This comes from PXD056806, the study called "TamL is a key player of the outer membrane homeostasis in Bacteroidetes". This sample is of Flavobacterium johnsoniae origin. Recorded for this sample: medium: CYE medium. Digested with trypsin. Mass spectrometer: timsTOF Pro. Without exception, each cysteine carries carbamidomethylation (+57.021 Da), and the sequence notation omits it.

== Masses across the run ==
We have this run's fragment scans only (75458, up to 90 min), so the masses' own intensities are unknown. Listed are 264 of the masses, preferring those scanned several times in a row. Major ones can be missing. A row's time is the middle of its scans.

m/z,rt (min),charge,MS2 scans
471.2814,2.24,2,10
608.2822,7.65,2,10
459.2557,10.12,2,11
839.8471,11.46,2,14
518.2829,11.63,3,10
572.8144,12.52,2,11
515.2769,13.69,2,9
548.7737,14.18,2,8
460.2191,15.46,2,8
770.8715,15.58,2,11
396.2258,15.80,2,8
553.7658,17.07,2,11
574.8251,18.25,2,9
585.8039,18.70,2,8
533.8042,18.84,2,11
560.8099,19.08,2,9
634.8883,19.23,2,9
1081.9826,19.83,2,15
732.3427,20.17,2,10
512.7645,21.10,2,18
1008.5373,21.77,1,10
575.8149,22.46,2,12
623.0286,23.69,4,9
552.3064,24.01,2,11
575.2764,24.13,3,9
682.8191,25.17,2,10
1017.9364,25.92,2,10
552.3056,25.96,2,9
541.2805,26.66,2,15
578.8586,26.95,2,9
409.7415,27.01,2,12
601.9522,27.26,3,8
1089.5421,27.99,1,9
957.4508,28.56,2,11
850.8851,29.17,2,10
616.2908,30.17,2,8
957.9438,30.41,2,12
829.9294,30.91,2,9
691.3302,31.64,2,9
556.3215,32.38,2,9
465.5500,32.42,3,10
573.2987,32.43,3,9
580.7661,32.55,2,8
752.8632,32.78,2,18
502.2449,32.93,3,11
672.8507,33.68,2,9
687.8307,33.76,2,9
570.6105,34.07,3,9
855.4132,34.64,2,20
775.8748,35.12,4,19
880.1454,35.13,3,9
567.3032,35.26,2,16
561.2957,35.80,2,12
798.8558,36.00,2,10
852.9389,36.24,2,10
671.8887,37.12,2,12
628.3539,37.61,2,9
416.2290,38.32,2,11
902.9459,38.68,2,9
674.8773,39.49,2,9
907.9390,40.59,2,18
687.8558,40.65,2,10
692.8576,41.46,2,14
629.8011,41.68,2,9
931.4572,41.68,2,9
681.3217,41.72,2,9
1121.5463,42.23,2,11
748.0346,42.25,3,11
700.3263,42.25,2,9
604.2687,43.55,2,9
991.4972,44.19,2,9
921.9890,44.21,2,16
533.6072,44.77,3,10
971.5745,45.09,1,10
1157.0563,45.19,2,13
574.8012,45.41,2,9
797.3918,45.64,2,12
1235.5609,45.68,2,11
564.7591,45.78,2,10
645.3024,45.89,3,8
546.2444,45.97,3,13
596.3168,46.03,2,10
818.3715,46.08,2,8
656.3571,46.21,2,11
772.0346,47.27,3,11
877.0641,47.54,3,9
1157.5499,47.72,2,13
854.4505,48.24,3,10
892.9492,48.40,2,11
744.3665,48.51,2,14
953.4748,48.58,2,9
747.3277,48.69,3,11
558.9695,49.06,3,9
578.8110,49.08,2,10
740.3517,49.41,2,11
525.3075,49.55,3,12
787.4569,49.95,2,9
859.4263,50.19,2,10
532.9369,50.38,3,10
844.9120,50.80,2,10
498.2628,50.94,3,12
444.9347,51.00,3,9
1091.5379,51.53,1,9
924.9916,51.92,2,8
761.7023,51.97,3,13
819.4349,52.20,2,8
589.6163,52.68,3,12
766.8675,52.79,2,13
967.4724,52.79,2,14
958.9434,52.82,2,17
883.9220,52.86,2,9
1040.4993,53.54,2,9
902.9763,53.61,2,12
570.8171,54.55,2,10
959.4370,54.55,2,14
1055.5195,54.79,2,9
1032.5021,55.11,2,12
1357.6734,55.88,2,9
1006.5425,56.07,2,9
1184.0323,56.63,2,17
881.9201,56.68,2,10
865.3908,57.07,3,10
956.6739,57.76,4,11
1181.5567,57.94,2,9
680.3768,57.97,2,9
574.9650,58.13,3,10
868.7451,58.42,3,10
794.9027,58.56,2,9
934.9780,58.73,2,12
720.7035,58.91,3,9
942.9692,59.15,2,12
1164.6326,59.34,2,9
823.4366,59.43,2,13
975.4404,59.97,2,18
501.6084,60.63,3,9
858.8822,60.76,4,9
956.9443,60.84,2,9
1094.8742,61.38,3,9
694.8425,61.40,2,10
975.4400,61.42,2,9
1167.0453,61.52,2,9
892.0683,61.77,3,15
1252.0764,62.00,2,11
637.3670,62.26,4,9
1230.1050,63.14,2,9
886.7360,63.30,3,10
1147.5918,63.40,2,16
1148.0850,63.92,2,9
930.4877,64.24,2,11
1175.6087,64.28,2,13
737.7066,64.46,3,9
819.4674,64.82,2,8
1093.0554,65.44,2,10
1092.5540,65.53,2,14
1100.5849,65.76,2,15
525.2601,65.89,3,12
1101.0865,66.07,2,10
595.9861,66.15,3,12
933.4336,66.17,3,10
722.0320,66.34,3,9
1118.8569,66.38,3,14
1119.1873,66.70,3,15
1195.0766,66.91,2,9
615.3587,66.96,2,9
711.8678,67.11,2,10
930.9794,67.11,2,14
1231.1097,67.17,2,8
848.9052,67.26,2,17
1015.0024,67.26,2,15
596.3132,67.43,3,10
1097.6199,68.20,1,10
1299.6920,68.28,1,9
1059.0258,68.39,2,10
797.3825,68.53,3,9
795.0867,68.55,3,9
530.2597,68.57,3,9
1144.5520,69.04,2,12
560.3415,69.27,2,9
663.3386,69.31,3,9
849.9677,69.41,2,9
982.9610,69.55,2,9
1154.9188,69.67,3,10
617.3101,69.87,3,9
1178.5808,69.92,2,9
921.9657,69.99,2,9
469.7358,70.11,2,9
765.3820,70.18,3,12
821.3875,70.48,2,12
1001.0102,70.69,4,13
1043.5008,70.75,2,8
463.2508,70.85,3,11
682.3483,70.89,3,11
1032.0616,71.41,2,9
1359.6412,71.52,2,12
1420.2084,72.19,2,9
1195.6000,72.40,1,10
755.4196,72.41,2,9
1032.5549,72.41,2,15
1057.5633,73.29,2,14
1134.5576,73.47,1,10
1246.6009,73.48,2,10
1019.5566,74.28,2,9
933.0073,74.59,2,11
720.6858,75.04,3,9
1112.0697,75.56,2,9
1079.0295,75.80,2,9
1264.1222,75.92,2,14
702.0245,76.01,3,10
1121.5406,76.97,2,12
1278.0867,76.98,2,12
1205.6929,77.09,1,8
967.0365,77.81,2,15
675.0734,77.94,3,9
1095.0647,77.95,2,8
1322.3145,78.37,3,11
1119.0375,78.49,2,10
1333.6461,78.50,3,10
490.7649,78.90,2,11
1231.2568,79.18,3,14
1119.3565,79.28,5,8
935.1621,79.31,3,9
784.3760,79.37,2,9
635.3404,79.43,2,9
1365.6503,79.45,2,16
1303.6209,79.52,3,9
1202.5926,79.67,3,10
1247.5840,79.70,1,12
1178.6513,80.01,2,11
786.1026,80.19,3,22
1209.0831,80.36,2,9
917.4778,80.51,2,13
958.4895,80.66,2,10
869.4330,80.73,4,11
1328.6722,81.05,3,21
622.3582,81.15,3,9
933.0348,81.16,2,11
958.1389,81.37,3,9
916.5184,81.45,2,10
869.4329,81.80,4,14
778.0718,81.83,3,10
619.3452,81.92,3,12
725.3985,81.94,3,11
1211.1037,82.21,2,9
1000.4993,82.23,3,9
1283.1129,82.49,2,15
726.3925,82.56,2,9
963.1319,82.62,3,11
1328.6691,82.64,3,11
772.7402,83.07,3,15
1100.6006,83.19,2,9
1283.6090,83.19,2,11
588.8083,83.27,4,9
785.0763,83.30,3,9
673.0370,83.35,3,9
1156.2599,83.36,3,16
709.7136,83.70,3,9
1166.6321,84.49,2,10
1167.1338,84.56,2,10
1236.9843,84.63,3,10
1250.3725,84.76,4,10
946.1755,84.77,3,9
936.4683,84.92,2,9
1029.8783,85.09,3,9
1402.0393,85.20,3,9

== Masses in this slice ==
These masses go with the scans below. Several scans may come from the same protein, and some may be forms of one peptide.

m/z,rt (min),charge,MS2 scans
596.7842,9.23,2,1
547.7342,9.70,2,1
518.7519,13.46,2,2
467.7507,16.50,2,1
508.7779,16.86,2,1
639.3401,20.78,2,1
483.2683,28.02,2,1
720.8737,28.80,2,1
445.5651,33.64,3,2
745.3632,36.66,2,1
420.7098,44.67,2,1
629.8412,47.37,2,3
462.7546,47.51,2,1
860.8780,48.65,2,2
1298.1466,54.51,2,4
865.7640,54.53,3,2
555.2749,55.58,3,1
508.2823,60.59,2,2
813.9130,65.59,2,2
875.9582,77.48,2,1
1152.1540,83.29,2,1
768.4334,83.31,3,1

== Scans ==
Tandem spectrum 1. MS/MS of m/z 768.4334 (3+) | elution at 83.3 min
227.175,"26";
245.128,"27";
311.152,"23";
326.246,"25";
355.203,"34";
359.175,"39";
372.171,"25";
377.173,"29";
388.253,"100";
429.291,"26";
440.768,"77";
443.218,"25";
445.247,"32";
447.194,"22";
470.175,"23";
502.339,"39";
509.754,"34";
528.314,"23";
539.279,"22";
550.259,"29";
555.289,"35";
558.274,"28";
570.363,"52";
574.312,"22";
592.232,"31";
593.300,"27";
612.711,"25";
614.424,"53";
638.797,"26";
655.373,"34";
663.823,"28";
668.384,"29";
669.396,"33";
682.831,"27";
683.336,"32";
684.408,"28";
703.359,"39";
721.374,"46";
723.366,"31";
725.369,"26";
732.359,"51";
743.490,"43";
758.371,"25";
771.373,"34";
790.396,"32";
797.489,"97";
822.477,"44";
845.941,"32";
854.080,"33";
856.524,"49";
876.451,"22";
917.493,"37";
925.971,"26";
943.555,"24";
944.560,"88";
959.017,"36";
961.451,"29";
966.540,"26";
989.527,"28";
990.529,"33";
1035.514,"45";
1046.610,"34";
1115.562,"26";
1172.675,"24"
Interpreted peaks: y3 +LQK at 388.253; y5 +II at 614.424; y7 +NQ at 856.524; y8 +S at 943.555; y17^2 at 989.527; b2 +IL at 227.175; b3 +V at 326.246; b5 +PF at 570.363; b6 +N at 684.408; b7 +I at 797.489
Leading candidate: ILVPFNITFSEVSNQIILQK
Confidence: 90%

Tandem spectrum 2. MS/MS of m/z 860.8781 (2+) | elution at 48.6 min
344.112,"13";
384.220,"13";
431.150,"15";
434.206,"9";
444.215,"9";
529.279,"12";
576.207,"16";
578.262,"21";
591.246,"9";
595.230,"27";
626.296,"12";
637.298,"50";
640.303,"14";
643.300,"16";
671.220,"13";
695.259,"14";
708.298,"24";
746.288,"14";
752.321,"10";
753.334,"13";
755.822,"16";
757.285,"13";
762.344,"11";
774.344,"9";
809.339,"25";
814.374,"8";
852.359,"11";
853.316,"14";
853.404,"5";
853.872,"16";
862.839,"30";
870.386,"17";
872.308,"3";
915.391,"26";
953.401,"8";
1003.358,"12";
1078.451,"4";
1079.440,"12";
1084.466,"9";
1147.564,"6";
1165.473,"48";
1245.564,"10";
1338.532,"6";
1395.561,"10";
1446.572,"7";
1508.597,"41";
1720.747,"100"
Interpreted peaks: y5 at 637.298; y6 +D at 752.321; y7 +Y at 915.391; y8 +Y at 1078.451; y9 +S at 1165.473; y13 at 1508.597; b4 at 384.220; b7 +GDS at 643.300; b10 +YYD at 1084.466; y13-NH3^2 at 746.288; prec-NH3^2 at 852.359; prec at 1720.747
Leading candidate: IVNGGDSYYDFGEER
Confidence: 99%

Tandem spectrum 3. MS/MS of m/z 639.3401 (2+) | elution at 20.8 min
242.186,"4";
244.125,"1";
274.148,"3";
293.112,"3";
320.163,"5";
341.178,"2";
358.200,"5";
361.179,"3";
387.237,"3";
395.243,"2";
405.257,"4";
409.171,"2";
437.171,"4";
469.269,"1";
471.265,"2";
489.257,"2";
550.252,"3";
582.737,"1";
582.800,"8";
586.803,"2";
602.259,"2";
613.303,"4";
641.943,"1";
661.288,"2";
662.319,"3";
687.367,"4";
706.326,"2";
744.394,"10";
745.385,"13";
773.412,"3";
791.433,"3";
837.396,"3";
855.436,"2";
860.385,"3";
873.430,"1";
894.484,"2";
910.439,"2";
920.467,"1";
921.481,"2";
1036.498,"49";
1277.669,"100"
Interpreted peaks: y6 at 687.367; y7 +G at 744.394; y8 +E at 873.430; y9 +Y at 1036.498; y10^2 +K at 582.800; b2 +LK at 242.186; b3 +Y at 405.257; b7 at 791.433; b8 +E at 920.467; y2-NH3 at 244.125; y3-NH3 at 341.178; y8-H2O at 855.436; b3-H2O at 387.237; b7-H2O at 773.412; prec at 1277.669; int. YEGS at 437.171
Leading candidate: LKYEGSIEPNK
Confidence: 99%

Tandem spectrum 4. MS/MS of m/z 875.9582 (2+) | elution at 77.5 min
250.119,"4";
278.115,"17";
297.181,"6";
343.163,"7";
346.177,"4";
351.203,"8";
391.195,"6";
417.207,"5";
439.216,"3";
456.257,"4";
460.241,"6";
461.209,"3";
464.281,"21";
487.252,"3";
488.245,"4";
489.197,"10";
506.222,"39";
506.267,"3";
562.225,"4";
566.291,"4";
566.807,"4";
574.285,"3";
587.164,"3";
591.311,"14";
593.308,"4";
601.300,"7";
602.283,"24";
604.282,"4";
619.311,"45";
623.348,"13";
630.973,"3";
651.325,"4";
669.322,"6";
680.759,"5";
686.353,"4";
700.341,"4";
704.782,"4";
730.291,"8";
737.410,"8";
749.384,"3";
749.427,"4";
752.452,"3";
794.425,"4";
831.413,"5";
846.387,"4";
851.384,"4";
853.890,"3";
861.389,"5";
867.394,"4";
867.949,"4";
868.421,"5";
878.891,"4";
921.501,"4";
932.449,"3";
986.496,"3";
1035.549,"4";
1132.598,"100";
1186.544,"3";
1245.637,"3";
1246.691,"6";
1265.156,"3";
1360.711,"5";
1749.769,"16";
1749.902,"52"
Interpreted peaks: none
Leading candidate: unassigned

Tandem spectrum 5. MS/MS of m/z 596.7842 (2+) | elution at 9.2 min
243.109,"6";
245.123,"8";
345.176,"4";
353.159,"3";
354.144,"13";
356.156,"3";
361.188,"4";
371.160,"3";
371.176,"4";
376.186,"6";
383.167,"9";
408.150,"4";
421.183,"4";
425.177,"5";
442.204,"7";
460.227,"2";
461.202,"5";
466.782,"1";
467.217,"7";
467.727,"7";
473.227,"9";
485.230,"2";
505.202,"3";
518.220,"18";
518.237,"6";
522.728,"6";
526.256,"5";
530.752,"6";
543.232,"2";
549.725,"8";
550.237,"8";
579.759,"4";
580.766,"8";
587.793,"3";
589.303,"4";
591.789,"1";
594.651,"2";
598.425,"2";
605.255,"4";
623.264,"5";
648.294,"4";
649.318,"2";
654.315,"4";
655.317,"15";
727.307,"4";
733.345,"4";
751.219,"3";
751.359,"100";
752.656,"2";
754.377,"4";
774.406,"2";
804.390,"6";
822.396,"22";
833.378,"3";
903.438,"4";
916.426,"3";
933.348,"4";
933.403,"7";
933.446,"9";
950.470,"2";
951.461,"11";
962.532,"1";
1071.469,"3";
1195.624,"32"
Interpreted peaks: y4 at 526.256; y6 +GA at 654.315; y7 +P at 751.359; y7^2 at 376.186; y8 +A at 822.396; y9 +Q at 950.470; b2 +NQ at 243.109; b3 +Q at 371.160; b4 +A at 442.204; y3-H2O at 345.176; y7-H2O at 733.345; y8-H2O at 804.390; y9-NH3 at 933.446; y9-NH3^2 at 467.217; y10-H2O^2 at 530.752; b3-H2O at 353.159; b3-NH3 at 354.144; b4-NH3 at 425.177; b7-H2O at 649.318; int. PGAYES at 605.255
Leading candidate: NQQAPGAYESK
Confidence: 99%

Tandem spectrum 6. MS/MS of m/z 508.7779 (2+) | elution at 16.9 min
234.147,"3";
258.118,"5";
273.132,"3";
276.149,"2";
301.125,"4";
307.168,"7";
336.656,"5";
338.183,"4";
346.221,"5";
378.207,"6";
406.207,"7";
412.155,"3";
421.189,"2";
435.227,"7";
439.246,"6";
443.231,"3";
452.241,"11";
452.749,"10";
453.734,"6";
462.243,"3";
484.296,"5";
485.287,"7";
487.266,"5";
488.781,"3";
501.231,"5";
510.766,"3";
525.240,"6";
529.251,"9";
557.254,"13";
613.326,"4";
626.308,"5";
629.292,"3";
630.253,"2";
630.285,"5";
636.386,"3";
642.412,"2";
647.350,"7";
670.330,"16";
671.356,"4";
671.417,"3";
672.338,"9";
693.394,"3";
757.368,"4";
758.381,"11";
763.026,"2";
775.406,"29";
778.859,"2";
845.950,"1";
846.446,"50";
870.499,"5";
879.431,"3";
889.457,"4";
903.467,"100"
Interpreted peaks: y2 +SK at 234.147; y5 +YHL at 647.350; y6 +Q at 775.406; y7 +A at 846.446; y8 +G at 903.467; y8^2 at 452.241; b6 at 670.330; y6-NH3 at 758.381; y8-H2O^2 at 443.231; int. HLS at 338.183
Leading candidate: IGAQYHLSK
Confidence: 99%

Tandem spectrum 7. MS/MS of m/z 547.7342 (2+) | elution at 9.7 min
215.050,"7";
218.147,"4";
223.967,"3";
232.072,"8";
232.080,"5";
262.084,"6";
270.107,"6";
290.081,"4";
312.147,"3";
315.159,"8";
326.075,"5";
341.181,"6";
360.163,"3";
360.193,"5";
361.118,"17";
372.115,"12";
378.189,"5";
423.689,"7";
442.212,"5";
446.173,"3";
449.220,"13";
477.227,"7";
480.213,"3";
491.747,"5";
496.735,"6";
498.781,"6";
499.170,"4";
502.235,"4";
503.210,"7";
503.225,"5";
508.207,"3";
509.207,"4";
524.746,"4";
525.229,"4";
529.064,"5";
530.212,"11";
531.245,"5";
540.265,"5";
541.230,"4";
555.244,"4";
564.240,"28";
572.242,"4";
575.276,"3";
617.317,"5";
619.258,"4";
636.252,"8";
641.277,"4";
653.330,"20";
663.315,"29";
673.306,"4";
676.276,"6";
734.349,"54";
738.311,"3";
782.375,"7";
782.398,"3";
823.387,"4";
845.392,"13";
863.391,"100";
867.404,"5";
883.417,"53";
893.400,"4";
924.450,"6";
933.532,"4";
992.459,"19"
Interpreted peaks: y2 +AK at 218.147; y4 +AC at 449.220; y5 +D at 564.240; y6 +V at 663.315; y7 +A at 734.349; y8 +E at 863.391; b2 +AC at 232.072; b3 +E at 361.118; y8-H2O at 845.392; y8-NH3^2 at 423.689; y9-H2O^2 at 503.210; int. CE-CO at 262.084; int. CE at 290.081; int. VDAC at 446.173
Leading candidate: ACEAVDACAK
Confidence: 99%

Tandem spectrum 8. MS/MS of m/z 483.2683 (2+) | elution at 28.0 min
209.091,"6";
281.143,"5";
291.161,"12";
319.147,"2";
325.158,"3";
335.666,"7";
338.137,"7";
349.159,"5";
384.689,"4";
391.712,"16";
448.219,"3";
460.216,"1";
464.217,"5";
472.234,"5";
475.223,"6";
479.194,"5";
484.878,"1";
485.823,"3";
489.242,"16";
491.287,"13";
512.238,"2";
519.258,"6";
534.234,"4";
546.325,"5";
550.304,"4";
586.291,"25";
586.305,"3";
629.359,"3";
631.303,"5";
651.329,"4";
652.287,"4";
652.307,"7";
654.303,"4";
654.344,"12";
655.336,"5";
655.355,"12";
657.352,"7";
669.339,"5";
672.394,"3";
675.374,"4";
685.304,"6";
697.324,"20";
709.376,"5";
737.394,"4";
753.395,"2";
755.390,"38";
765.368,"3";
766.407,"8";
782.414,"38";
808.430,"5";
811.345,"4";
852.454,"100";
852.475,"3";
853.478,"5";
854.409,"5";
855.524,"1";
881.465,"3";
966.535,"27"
Interpreted peaks: y3 +SGK at 291.161; y5 +TV at 491.287; y6 +Y at 654.344; y7 +T at 755.390; y8 +P at 852.454; b6 at 675.374; y7-H2O at 737.394; b6-H2O at 657.352
Leading candidate: LPTYTVSGK
Confidence: 98%

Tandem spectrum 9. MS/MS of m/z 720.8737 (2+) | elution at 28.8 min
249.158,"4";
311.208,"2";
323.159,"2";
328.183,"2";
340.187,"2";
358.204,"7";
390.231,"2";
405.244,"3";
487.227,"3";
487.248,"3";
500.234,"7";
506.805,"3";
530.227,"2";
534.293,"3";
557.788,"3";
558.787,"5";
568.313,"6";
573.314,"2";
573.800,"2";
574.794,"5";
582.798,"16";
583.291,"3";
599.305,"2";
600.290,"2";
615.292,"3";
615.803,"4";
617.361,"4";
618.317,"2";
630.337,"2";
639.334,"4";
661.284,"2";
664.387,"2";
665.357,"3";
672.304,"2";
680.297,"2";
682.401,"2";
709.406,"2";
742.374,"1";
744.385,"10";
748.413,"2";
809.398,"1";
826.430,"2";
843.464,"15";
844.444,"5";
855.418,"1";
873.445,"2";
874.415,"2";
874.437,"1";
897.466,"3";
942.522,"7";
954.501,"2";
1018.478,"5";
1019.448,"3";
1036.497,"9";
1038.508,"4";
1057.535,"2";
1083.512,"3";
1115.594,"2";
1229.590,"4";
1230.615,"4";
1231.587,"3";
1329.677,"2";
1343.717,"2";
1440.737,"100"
Against scan 3, the neutral mass is about 163.07 Da heavier. Recurring here: that scan's y7, y8, y9 and y10^2. Shifted by that mass: scan 3's b2 to 405.244 (b3 here), b3 to 568.313 (b4 here), b7 to 954.501 (b8 here).
Interpreted peaks: y3 +PNK at 358.204; y4 +E at 487.248; y7 +GSI at 744.385; y8 +E at 873.445; y9 +Y at 1036.497; y10^2 +K at 582.798; y11^2 +L at 639.334; b3 +YLK at 405.244; b4 +Y at 568.313; b8 at 954.501; y8-H2O at 855.418; y9-H2O at 1018.478; y9-NH3 at 1019.448; y10-H2O^2 at 573.800; y11-H2O^2 at 630.337; a2 at 249.158; prec at 1440.737; int. IEP at 340.187; int. LKYE at 534.293
Leading candidate: YLKYEGSIEPNK
Confidence: 99%
Further peaks fit a co-eluting peptide: IVDGDVPENLKDK, 2+, precursor 721.38. Ions: b3 at 328.183; y3 at 390.231; b5 at 500.234; b6 at 599.305; y5 at 617.361; y8 at 942.522; y11 at 1229.590

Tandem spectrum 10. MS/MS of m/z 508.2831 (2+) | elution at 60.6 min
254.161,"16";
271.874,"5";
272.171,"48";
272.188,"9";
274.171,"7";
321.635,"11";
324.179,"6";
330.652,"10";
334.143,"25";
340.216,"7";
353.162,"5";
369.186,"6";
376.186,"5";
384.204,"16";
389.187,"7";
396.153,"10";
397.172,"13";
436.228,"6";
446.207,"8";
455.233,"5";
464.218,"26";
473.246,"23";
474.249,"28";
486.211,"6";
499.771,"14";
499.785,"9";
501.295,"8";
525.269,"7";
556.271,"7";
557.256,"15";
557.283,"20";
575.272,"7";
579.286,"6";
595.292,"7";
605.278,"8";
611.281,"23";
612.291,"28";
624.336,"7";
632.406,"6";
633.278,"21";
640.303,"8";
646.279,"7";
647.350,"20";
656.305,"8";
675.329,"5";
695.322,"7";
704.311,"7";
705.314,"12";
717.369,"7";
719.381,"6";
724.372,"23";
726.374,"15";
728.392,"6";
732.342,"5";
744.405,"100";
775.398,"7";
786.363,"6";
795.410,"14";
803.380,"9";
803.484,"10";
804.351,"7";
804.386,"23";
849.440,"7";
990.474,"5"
Interpreted peaks: y2 +PR at 272.171; y5 +FID at 647.350; y5^2 at 324.179; b7 at 744.405; y2-H2O at 254.161; y3-H2O at 369.186; b7-H2O at 726.374; prec-NH3^2 at 499.771; int. FID at 376.186
Leading candidate: GLTPFIDPR
Confidence: 85%
Competing matches: another sequence or form, probability 15%

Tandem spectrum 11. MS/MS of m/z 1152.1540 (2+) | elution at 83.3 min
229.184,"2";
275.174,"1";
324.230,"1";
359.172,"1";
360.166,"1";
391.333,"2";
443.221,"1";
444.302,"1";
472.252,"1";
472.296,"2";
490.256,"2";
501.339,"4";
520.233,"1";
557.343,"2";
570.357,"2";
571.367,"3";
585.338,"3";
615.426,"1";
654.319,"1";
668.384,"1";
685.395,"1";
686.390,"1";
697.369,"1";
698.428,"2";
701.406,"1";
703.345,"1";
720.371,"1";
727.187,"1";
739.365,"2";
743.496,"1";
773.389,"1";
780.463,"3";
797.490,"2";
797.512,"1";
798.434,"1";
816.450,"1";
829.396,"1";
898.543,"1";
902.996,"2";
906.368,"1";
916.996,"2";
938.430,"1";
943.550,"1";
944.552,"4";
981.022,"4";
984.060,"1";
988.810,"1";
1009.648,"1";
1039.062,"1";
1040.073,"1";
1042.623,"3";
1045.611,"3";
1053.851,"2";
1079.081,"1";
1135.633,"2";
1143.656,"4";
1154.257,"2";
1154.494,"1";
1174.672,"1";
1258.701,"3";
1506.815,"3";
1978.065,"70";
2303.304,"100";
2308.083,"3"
Same neutral mass as scan 1, in a different charge state and at about the same time. Recurring here: that scan's b5, b7 and y8.
Interpreted peaks: y2 +QK at 275.174; y4 +IL at 501.339; y8 at 943.550; y9 +V at 1042.623; y11 +SE at 1258.701; y13 +TF at 1506.815; y17 at 1978.065; y18^2 +V at 1039.062; b5 at 570.357; b7 +NI at 797.490; b8 +T at 898.543; b9 +F at 1045.611; y17-NH3^2 at 981.022; b7-NH3 at 780.463; prec-NH3^2 at 1143.656; prec at 2303.304; int. PFN at 359.172; int. SNQI at 443.221; int. PFNI at 472.252; int. PFNITF at 720.371
Leading candidate: ILVPFNITFSEVSNQIILQK
Confidence: 99%

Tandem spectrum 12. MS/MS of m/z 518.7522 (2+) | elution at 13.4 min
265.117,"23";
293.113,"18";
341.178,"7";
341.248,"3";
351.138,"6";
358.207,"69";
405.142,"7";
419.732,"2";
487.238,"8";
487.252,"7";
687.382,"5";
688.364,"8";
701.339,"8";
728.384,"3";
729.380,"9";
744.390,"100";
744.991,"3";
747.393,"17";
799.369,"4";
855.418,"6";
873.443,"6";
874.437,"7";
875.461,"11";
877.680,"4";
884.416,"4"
Compared with scan 9, this peptide measures about 404.24 Da lighter. Shared peaks include that scan's y3, y4, y7 and y8.
Interpreted peaks: y3 +PNK at 358.207; y4 +E at 487.252; y7 +GSI at 744.390; y8 +E at 873.443; b2 +YE at 293.113; y3-NH3 at 341.178; y8-H2O at 855.418; a2 at 265.117
Leading candidate: YEGSIEPNK
Confidence: 99%

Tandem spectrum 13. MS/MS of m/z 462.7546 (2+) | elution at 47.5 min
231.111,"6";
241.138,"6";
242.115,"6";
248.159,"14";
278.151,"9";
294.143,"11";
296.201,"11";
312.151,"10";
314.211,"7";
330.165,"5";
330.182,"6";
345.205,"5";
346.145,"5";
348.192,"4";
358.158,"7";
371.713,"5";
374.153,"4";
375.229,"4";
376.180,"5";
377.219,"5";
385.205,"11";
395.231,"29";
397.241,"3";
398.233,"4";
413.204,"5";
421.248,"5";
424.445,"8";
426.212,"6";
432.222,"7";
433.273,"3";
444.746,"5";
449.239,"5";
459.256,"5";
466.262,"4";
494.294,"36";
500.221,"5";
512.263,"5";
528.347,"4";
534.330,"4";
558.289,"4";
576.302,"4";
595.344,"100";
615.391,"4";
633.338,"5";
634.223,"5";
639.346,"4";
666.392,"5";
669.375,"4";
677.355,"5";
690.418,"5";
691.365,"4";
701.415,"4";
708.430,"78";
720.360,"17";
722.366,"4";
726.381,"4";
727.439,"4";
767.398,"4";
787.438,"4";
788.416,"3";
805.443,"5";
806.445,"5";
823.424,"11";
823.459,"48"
Interpreted peaks: y2 +TK at 248.159; y3 +F at 395.231; y4 +V at 494.294; y5 +T at 595.344; y6 +L at 708.430; y7 +D at 823.459; b3 +TDL at 330.165; b6 +TVF at 677.355; y3-H2O at 377.219; y6-H2O at 690.418; y7-H2O at 805.443; y7-NH3 at 806.445; b3-H2O at 312.151; b4-H2O at 413.204; b5-H2O at 512.263; int. TVF-H2O at 330.182; int. TVF at 348.192; int. TVFT at 449.239
Leading candidate: TDLTVFTK
Confidence: 99%

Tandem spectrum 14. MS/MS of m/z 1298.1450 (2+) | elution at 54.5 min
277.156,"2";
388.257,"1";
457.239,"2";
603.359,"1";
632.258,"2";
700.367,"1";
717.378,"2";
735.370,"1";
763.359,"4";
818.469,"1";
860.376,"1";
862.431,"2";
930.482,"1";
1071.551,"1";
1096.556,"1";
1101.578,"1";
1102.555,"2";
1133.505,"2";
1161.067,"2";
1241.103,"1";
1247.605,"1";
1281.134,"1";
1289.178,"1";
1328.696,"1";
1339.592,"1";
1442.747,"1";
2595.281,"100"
Interpreted peaks: y3 +IQK at 388.257; y6 +NSQ at 717.378; y10 at 1101.578; y13 +AGV at 1328.696; y14 +N at 1442.747; b2 +IY at 277.156; b7 at 763.359; b8 +V at 862.431; y6-NH3 at 700.367; a7 at 735.370; prec at 2595.281
Leading candidate: IYEGSNVVGAYNAGVGNNVNSQIQK
Confidence: 90%

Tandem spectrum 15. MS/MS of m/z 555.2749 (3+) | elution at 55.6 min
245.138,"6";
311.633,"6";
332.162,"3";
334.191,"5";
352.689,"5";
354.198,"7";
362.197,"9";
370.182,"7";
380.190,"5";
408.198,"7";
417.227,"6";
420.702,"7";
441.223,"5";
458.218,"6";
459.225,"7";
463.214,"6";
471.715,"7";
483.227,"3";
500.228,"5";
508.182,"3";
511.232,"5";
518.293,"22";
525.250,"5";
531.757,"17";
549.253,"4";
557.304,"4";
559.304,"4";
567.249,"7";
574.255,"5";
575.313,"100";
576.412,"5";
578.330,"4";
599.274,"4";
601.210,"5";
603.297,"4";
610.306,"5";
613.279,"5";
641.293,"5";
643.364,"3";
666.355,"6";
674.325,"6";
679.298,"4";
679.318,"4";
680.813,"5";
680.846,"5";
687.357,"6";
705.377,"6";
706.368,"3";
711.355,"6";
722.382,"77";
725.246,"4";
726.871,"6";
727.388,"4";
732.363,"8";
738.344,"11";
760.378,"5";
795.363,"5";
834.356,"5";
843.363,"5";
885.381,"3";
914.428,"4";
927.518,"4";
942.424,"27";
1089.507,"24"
Interpreted peaks: y4 at 518.293; y5 +G at 575.313; y6 +F at 722.382; b6 at 738.344; b7 +G at 795.363; b8 +F at 942.424; b8^2 at 471.715; b9 +F at 1089.507; y5-H2O at 557.304; y6-H2O^2 at 352.689; b8-NH3^2 at 463.214
Leading candidate: DKHEVEGFFGTELR
Confidence: 90%

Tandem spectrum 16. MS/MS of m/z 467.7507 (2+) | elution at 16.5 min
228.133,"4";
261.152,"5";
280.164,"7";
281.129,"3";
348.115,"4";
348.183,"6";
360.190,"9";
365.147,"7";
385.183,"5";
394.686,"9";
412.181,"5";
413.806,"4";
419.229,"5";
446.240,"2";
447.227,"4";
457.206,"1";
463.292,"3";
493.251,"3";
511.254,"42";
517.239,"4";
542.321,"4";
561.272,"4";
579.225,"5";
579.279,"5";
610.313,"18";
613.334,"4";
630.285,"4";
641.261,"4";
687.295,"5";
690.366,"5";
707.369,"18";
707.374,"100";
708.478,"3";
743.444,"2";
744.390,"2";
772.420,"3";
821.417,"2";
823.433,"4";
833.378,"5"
Interpreted peaks: y2 +NK at 261.152; y3 +S at 348.183; y4 +Y at 511.254; y5 +V at 610.313; y6 +P at 707.374; y7 +N at 821.417; b2 +LN at 228.133; int. PVY at 360.190
Leading candidate: LNPVYSNK
Confidence: 99%

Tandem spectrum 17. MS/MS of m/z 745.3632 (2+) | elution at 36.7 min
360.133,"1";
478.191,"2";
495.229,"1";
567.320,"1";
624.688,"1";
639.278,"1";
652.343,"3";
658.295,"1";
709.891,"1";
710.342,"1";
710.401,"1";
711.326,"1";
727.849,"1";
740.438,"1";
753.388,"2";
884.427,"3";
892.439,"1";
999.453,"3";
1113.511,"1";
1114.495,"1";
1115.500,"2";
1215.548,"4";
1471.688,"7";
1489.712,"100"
Interpreted peaks: y5 at 652.343; y6 +T at 753.388; y7 +M at 884.427; y8 +D at 999.453; y9 +N at 1113.511; b11^2 at 658.295; prec at 1489.712
Leading candidate: KFTNDMTSYNIR
Confidence: 90%

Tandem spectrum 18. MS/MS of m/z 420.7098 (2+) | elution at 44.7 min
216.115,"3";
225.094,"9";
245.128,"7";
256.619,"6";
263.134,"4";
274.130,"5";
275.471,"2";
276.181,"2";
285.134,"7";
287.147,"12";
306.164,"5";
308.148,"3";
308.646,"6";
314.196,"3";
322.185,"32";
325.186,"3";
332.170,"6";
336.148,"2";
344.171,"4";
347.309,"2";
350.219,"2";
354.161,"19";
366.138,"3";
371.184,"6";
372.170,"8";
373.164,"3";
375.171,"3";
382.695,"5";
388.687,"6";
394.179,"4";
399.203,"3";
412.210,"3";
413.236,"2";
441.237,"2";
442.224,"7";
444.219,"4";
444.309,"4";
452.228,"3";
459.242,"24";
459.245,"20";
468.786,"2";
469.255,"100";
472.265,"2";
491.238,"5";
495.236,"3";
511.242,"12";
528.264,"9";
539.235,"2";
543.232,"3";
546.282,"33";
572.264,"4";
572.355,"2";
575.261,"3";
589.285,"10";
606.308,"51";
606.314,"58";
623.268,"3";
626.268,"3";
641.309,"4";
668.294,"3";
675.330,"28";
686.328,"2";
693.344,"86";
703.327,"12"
Interpreted peaks: none
Leading candidate: no peptide assigned

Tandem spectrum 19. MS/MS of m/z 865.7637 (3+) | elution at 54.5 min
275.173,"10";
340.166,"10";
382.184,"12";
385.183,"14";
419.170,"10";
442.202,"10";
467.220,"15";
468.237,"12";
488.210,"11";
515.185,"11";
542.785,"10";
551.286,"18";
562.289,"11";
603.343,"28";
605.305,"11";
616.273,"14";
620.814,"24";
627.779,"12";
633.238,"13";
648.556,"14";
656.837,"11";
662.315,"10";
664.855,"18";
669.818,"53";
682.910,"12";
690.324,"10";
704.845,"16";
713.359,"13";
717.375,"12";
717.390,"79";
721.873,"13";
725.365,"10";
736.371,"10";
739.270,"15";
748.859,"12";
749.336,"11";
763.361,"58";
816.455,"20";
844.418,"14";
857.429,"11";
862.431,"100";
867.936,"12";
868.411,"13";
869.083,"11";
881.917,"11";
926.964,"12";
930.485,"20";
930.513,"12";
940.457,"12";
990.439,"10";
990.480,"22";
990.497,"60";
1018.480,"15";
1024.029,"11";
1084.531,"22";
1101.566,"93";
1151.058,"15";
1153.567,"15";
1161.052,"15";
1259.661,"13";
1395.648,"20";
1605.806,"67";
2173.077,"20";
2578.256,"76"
The same neutral mass as scan 14, in a different charge state and at about the same time. The peaks in common include that scan's b7, b8, y6 and y10.
Interpreted peaks: y2 +QK at 275.173; y5 +SQI at 603.343; y6 +N at 717.390; y7 +V at 816.455; y8 +N at 930.513; y10 +GN at 1101.566; y10^2 at 551.286; y13^2 +AGV at 664.855; y14^2 +N at 721.873; y15 +Y at 1605.806; b7 at 763.361; b8 +V at 862.431; b10 +GA at 990.497; b11 +Y at 1153.567; b14 +NAG at 1395.648; y10-NH3 at 1084.531; y12-NH3^2 at 620.814; y14-NH3^2 at 713.359; y22-NH3 at 2173.077; y23-H2O^2 at 1151.058; b8-H2O at 844.418; int. VGNN at 385.183; int. NNVN at 442.202
Leading candidate: IYEGSNVVGAYNAGVGNNVNSQIQK
Confidence: 99%

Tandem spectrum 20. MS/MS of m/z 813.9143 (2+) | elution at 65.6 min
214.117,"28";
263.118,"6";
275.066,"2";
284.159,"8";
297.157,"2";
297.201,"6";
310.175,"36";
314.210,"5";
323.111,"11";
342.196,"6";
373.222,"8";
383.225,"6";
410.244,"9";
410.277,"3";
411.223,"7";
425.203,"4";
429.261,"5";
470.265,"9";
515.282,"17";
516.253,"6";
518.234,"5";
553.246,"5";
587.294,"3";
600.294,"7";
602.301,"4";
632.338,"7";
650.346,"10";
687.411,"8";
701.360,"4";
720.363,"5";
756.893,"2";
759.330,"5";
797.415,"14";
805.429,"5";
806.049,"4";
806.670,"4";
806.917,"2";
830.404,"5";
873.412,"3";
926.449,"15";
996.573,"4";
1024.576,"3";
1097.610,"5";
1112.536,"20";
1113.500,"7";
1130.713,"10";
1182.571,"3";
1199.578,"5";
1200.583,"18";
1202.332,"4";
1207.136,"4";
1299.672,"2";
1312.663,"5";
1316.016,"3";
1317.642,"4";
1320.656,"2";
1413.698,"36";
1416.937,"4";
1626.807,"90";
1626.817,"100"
Interpreted peaks: y2 +YK at 310.175; y3 +D at 425.203; y5 +PK at 650.346; y6 +F at 797.415; y7 +E at 926.449; y8 +W at 1112.536; y9 +S at 1199.578; y9^2 at 600.294; y10 +L at 1312.663; y11 +T at 1413.698; y12^2 +V at 756.893; b2 +NV at 214.117; b5 +TLS at 515.282; b6 +W at 701.360; b7 +E at 830.404; b11 at 1317.642; y5-H2O at 632.338; b3-H2O at 297.157; b4-H2O at 410.244; b4-NH3 at 411.223; prec at 1626.807; int. FPK at 373.222
Leading candidate: NVTLSWEFPKDYK
Confidence: 99%

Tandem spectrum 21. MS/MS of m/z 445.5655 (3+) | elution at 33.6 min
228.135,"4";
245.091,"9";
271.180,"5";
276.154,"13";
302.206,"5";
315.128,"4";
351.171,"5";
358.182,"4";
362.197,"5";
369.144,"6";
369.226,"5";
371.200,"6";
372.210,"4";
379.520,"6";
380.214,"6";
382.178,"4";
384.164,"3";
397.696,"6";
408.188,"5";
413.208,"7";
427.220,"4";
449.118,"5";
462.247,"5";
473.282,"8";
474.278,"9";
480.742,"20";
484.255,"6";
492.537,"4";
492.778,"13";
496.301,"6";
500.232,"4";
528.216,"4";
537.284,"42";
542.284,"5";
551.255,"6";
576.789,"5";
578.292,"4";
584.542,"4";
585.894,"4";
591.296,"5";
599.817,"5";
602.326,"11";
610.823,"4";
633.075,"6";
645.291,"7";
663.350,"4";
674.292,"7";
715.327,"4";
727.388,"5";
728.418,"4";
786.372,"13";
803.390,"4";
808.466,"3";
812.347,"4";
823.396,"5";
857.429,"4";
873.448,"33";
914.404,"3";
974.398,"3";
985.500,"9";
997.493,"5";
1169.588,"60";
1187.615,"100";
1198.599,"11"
Interpreted peaks: y4 at 473.282; y5 +E at 602.326; y7 +DR at 873.448; y8^2 +S at 480.742; y9^2 +L at 537.284; y10 +N at 1187.615; y2-NH3 at 271.180; y6-NH3^2 at 371.200; y10-H2O at 1169.588; b2-NH3 at 245.091; b3-NH3 at 358.182; int. NL at 228.135; int. ENA at 315.128
Leading candidate: FNLSDRENAIR
Confidence: 99%

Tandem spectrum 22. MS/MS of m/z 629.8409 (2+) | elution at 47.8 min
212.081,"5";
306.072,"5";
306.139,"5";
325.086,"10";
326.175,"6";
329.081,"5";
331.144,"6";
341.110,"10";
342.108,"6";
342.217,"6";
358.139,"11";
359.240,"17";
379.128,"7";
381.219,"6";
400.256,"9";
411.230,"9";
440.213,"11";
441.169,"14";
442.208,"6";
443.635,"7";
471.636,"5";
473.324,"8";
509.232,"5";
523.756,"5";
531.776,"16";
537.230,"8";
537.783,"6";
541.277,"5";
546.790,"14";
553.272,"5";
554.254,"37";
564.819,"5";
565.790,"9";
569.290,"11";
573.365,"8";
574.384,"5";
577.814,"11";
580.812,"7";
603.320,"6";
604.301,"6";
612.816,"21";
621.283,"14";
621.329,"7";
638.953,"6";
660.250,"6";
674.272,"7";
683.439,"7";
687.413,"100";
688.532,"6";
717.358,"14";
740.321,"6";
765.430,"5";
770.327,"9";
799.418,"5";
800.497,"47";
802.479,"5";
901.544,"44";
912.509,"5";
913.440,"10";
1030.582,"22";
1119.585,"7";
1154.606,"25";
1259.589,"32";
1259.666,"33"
Interpreted peaks: y3 +ALR at 359.240; y5 +TL at 573.365; y6 +N at 687.413; y7 +I at 800.497; y8 +T at 901.544; y9 +E at 1030.582; b3 +NNE at 358.139; y3-NH3 at 342.217; b3-NH3 at 341.110; b4-H2O at 441.169; b5-H2O at 554.254; b7-NH3 at 770.327; prec-NH3^2 at 621.329
Leading candidate: NNETINTLALR
Confidence: 99%

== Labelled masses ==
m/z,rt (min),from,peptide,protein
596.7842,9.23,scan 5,NQQAPGAYESK,SusC-like TonB-dependent receptor (A5FFV0)
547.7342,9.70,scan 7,ACEAVDACAK,gpmI
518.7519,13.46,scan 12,YEGSIEPNK,SusC-like TonB-dependent receptor (A5FFV0)
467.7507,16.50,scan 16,LNPVYSNK,SusC-like TonB-dependent receptor (A5FFV0)
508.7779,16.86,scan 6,IGAQYHLSK,ElaA protein (A0A1M5MTH6)
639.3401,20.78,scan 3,LKYEGSIEPNK,SusC-like TonB-dependent receptor (A5FFV0)
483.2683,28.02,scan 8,LPTYTVSGK,SusC-like TonB-dependent receptor (A5FFV0)
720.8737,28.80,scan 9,YLKYEGSIEPNK,SusC-like TonB-dependent receptor (A5FFV0)
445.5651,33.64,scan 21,FNLSDRENAIR,SusC-like TonB-dependent receptor (A5FFV0)
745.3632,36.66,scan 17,KFTNDMTSYNIR,SusC-like TonB-dependent receptor (A5FFV0)
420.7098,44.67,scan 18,unassigned,-
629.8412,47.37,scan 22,NNETINTLALR,SusC-like TonB-dependent receptor (A5FFV0)
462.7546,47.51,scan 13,TDLTVFTK,SusC-like TonB-dependent receptor (A5FFV0)
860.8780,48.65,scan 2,IVNGGDSYYDFGEER,SusC-like TonB-dependent receptor (A5FFV0)
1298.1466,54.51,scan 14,IYEGSNVVGAYNAGVGNNVNSQIQK,SusC-like TonB-dependent receptor (A5FFV0)
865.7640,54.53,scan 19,IYEGSNVVGAYNAGVGNNVNSQIQK,SusC-like TonB-dependent receptor (A5FFV0)
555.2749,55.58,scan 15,DKHEVEGFFGTELR,SusC-like TonB-dependent receptor (A5FFV0)
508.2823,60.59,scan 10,GLTPFIDPR,SusC-like TonB-dependent receptor (A5FFV0)
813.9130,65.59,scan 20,NVTLSWEFPKDYK,SusC-like TonB-dependent receptor (A5FFV0)
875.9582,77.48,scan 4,unassigned,-
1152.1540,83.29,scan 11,ILVPFNITFSEVSNQIILQK,SusC-like TonB-dependent receptor (A5FFV0)
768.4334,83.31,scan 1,ILVPFNITFSEVSNQIILQK,SusC-like TonB-dependent receptor (A5FFV0)

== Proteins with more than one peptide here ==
- Scans 1, 2, 3, 5, 8, 9, 10, 11, 12, 13, 14, 15, 16, 17, 19, 20, 21 and 22: 16 peptides of SusC-like TonB-dependent receptor (Fjoh_2894, A5FFV0). These scans cover residues 100-119, 541-551, 648-672, 700-711, 722-735, 754-762, 767-781, 822-830, 841-851, 878-888, 1056-1067, 1096-1103, 1105-1112 and 1170-1182 of its 1237 residues.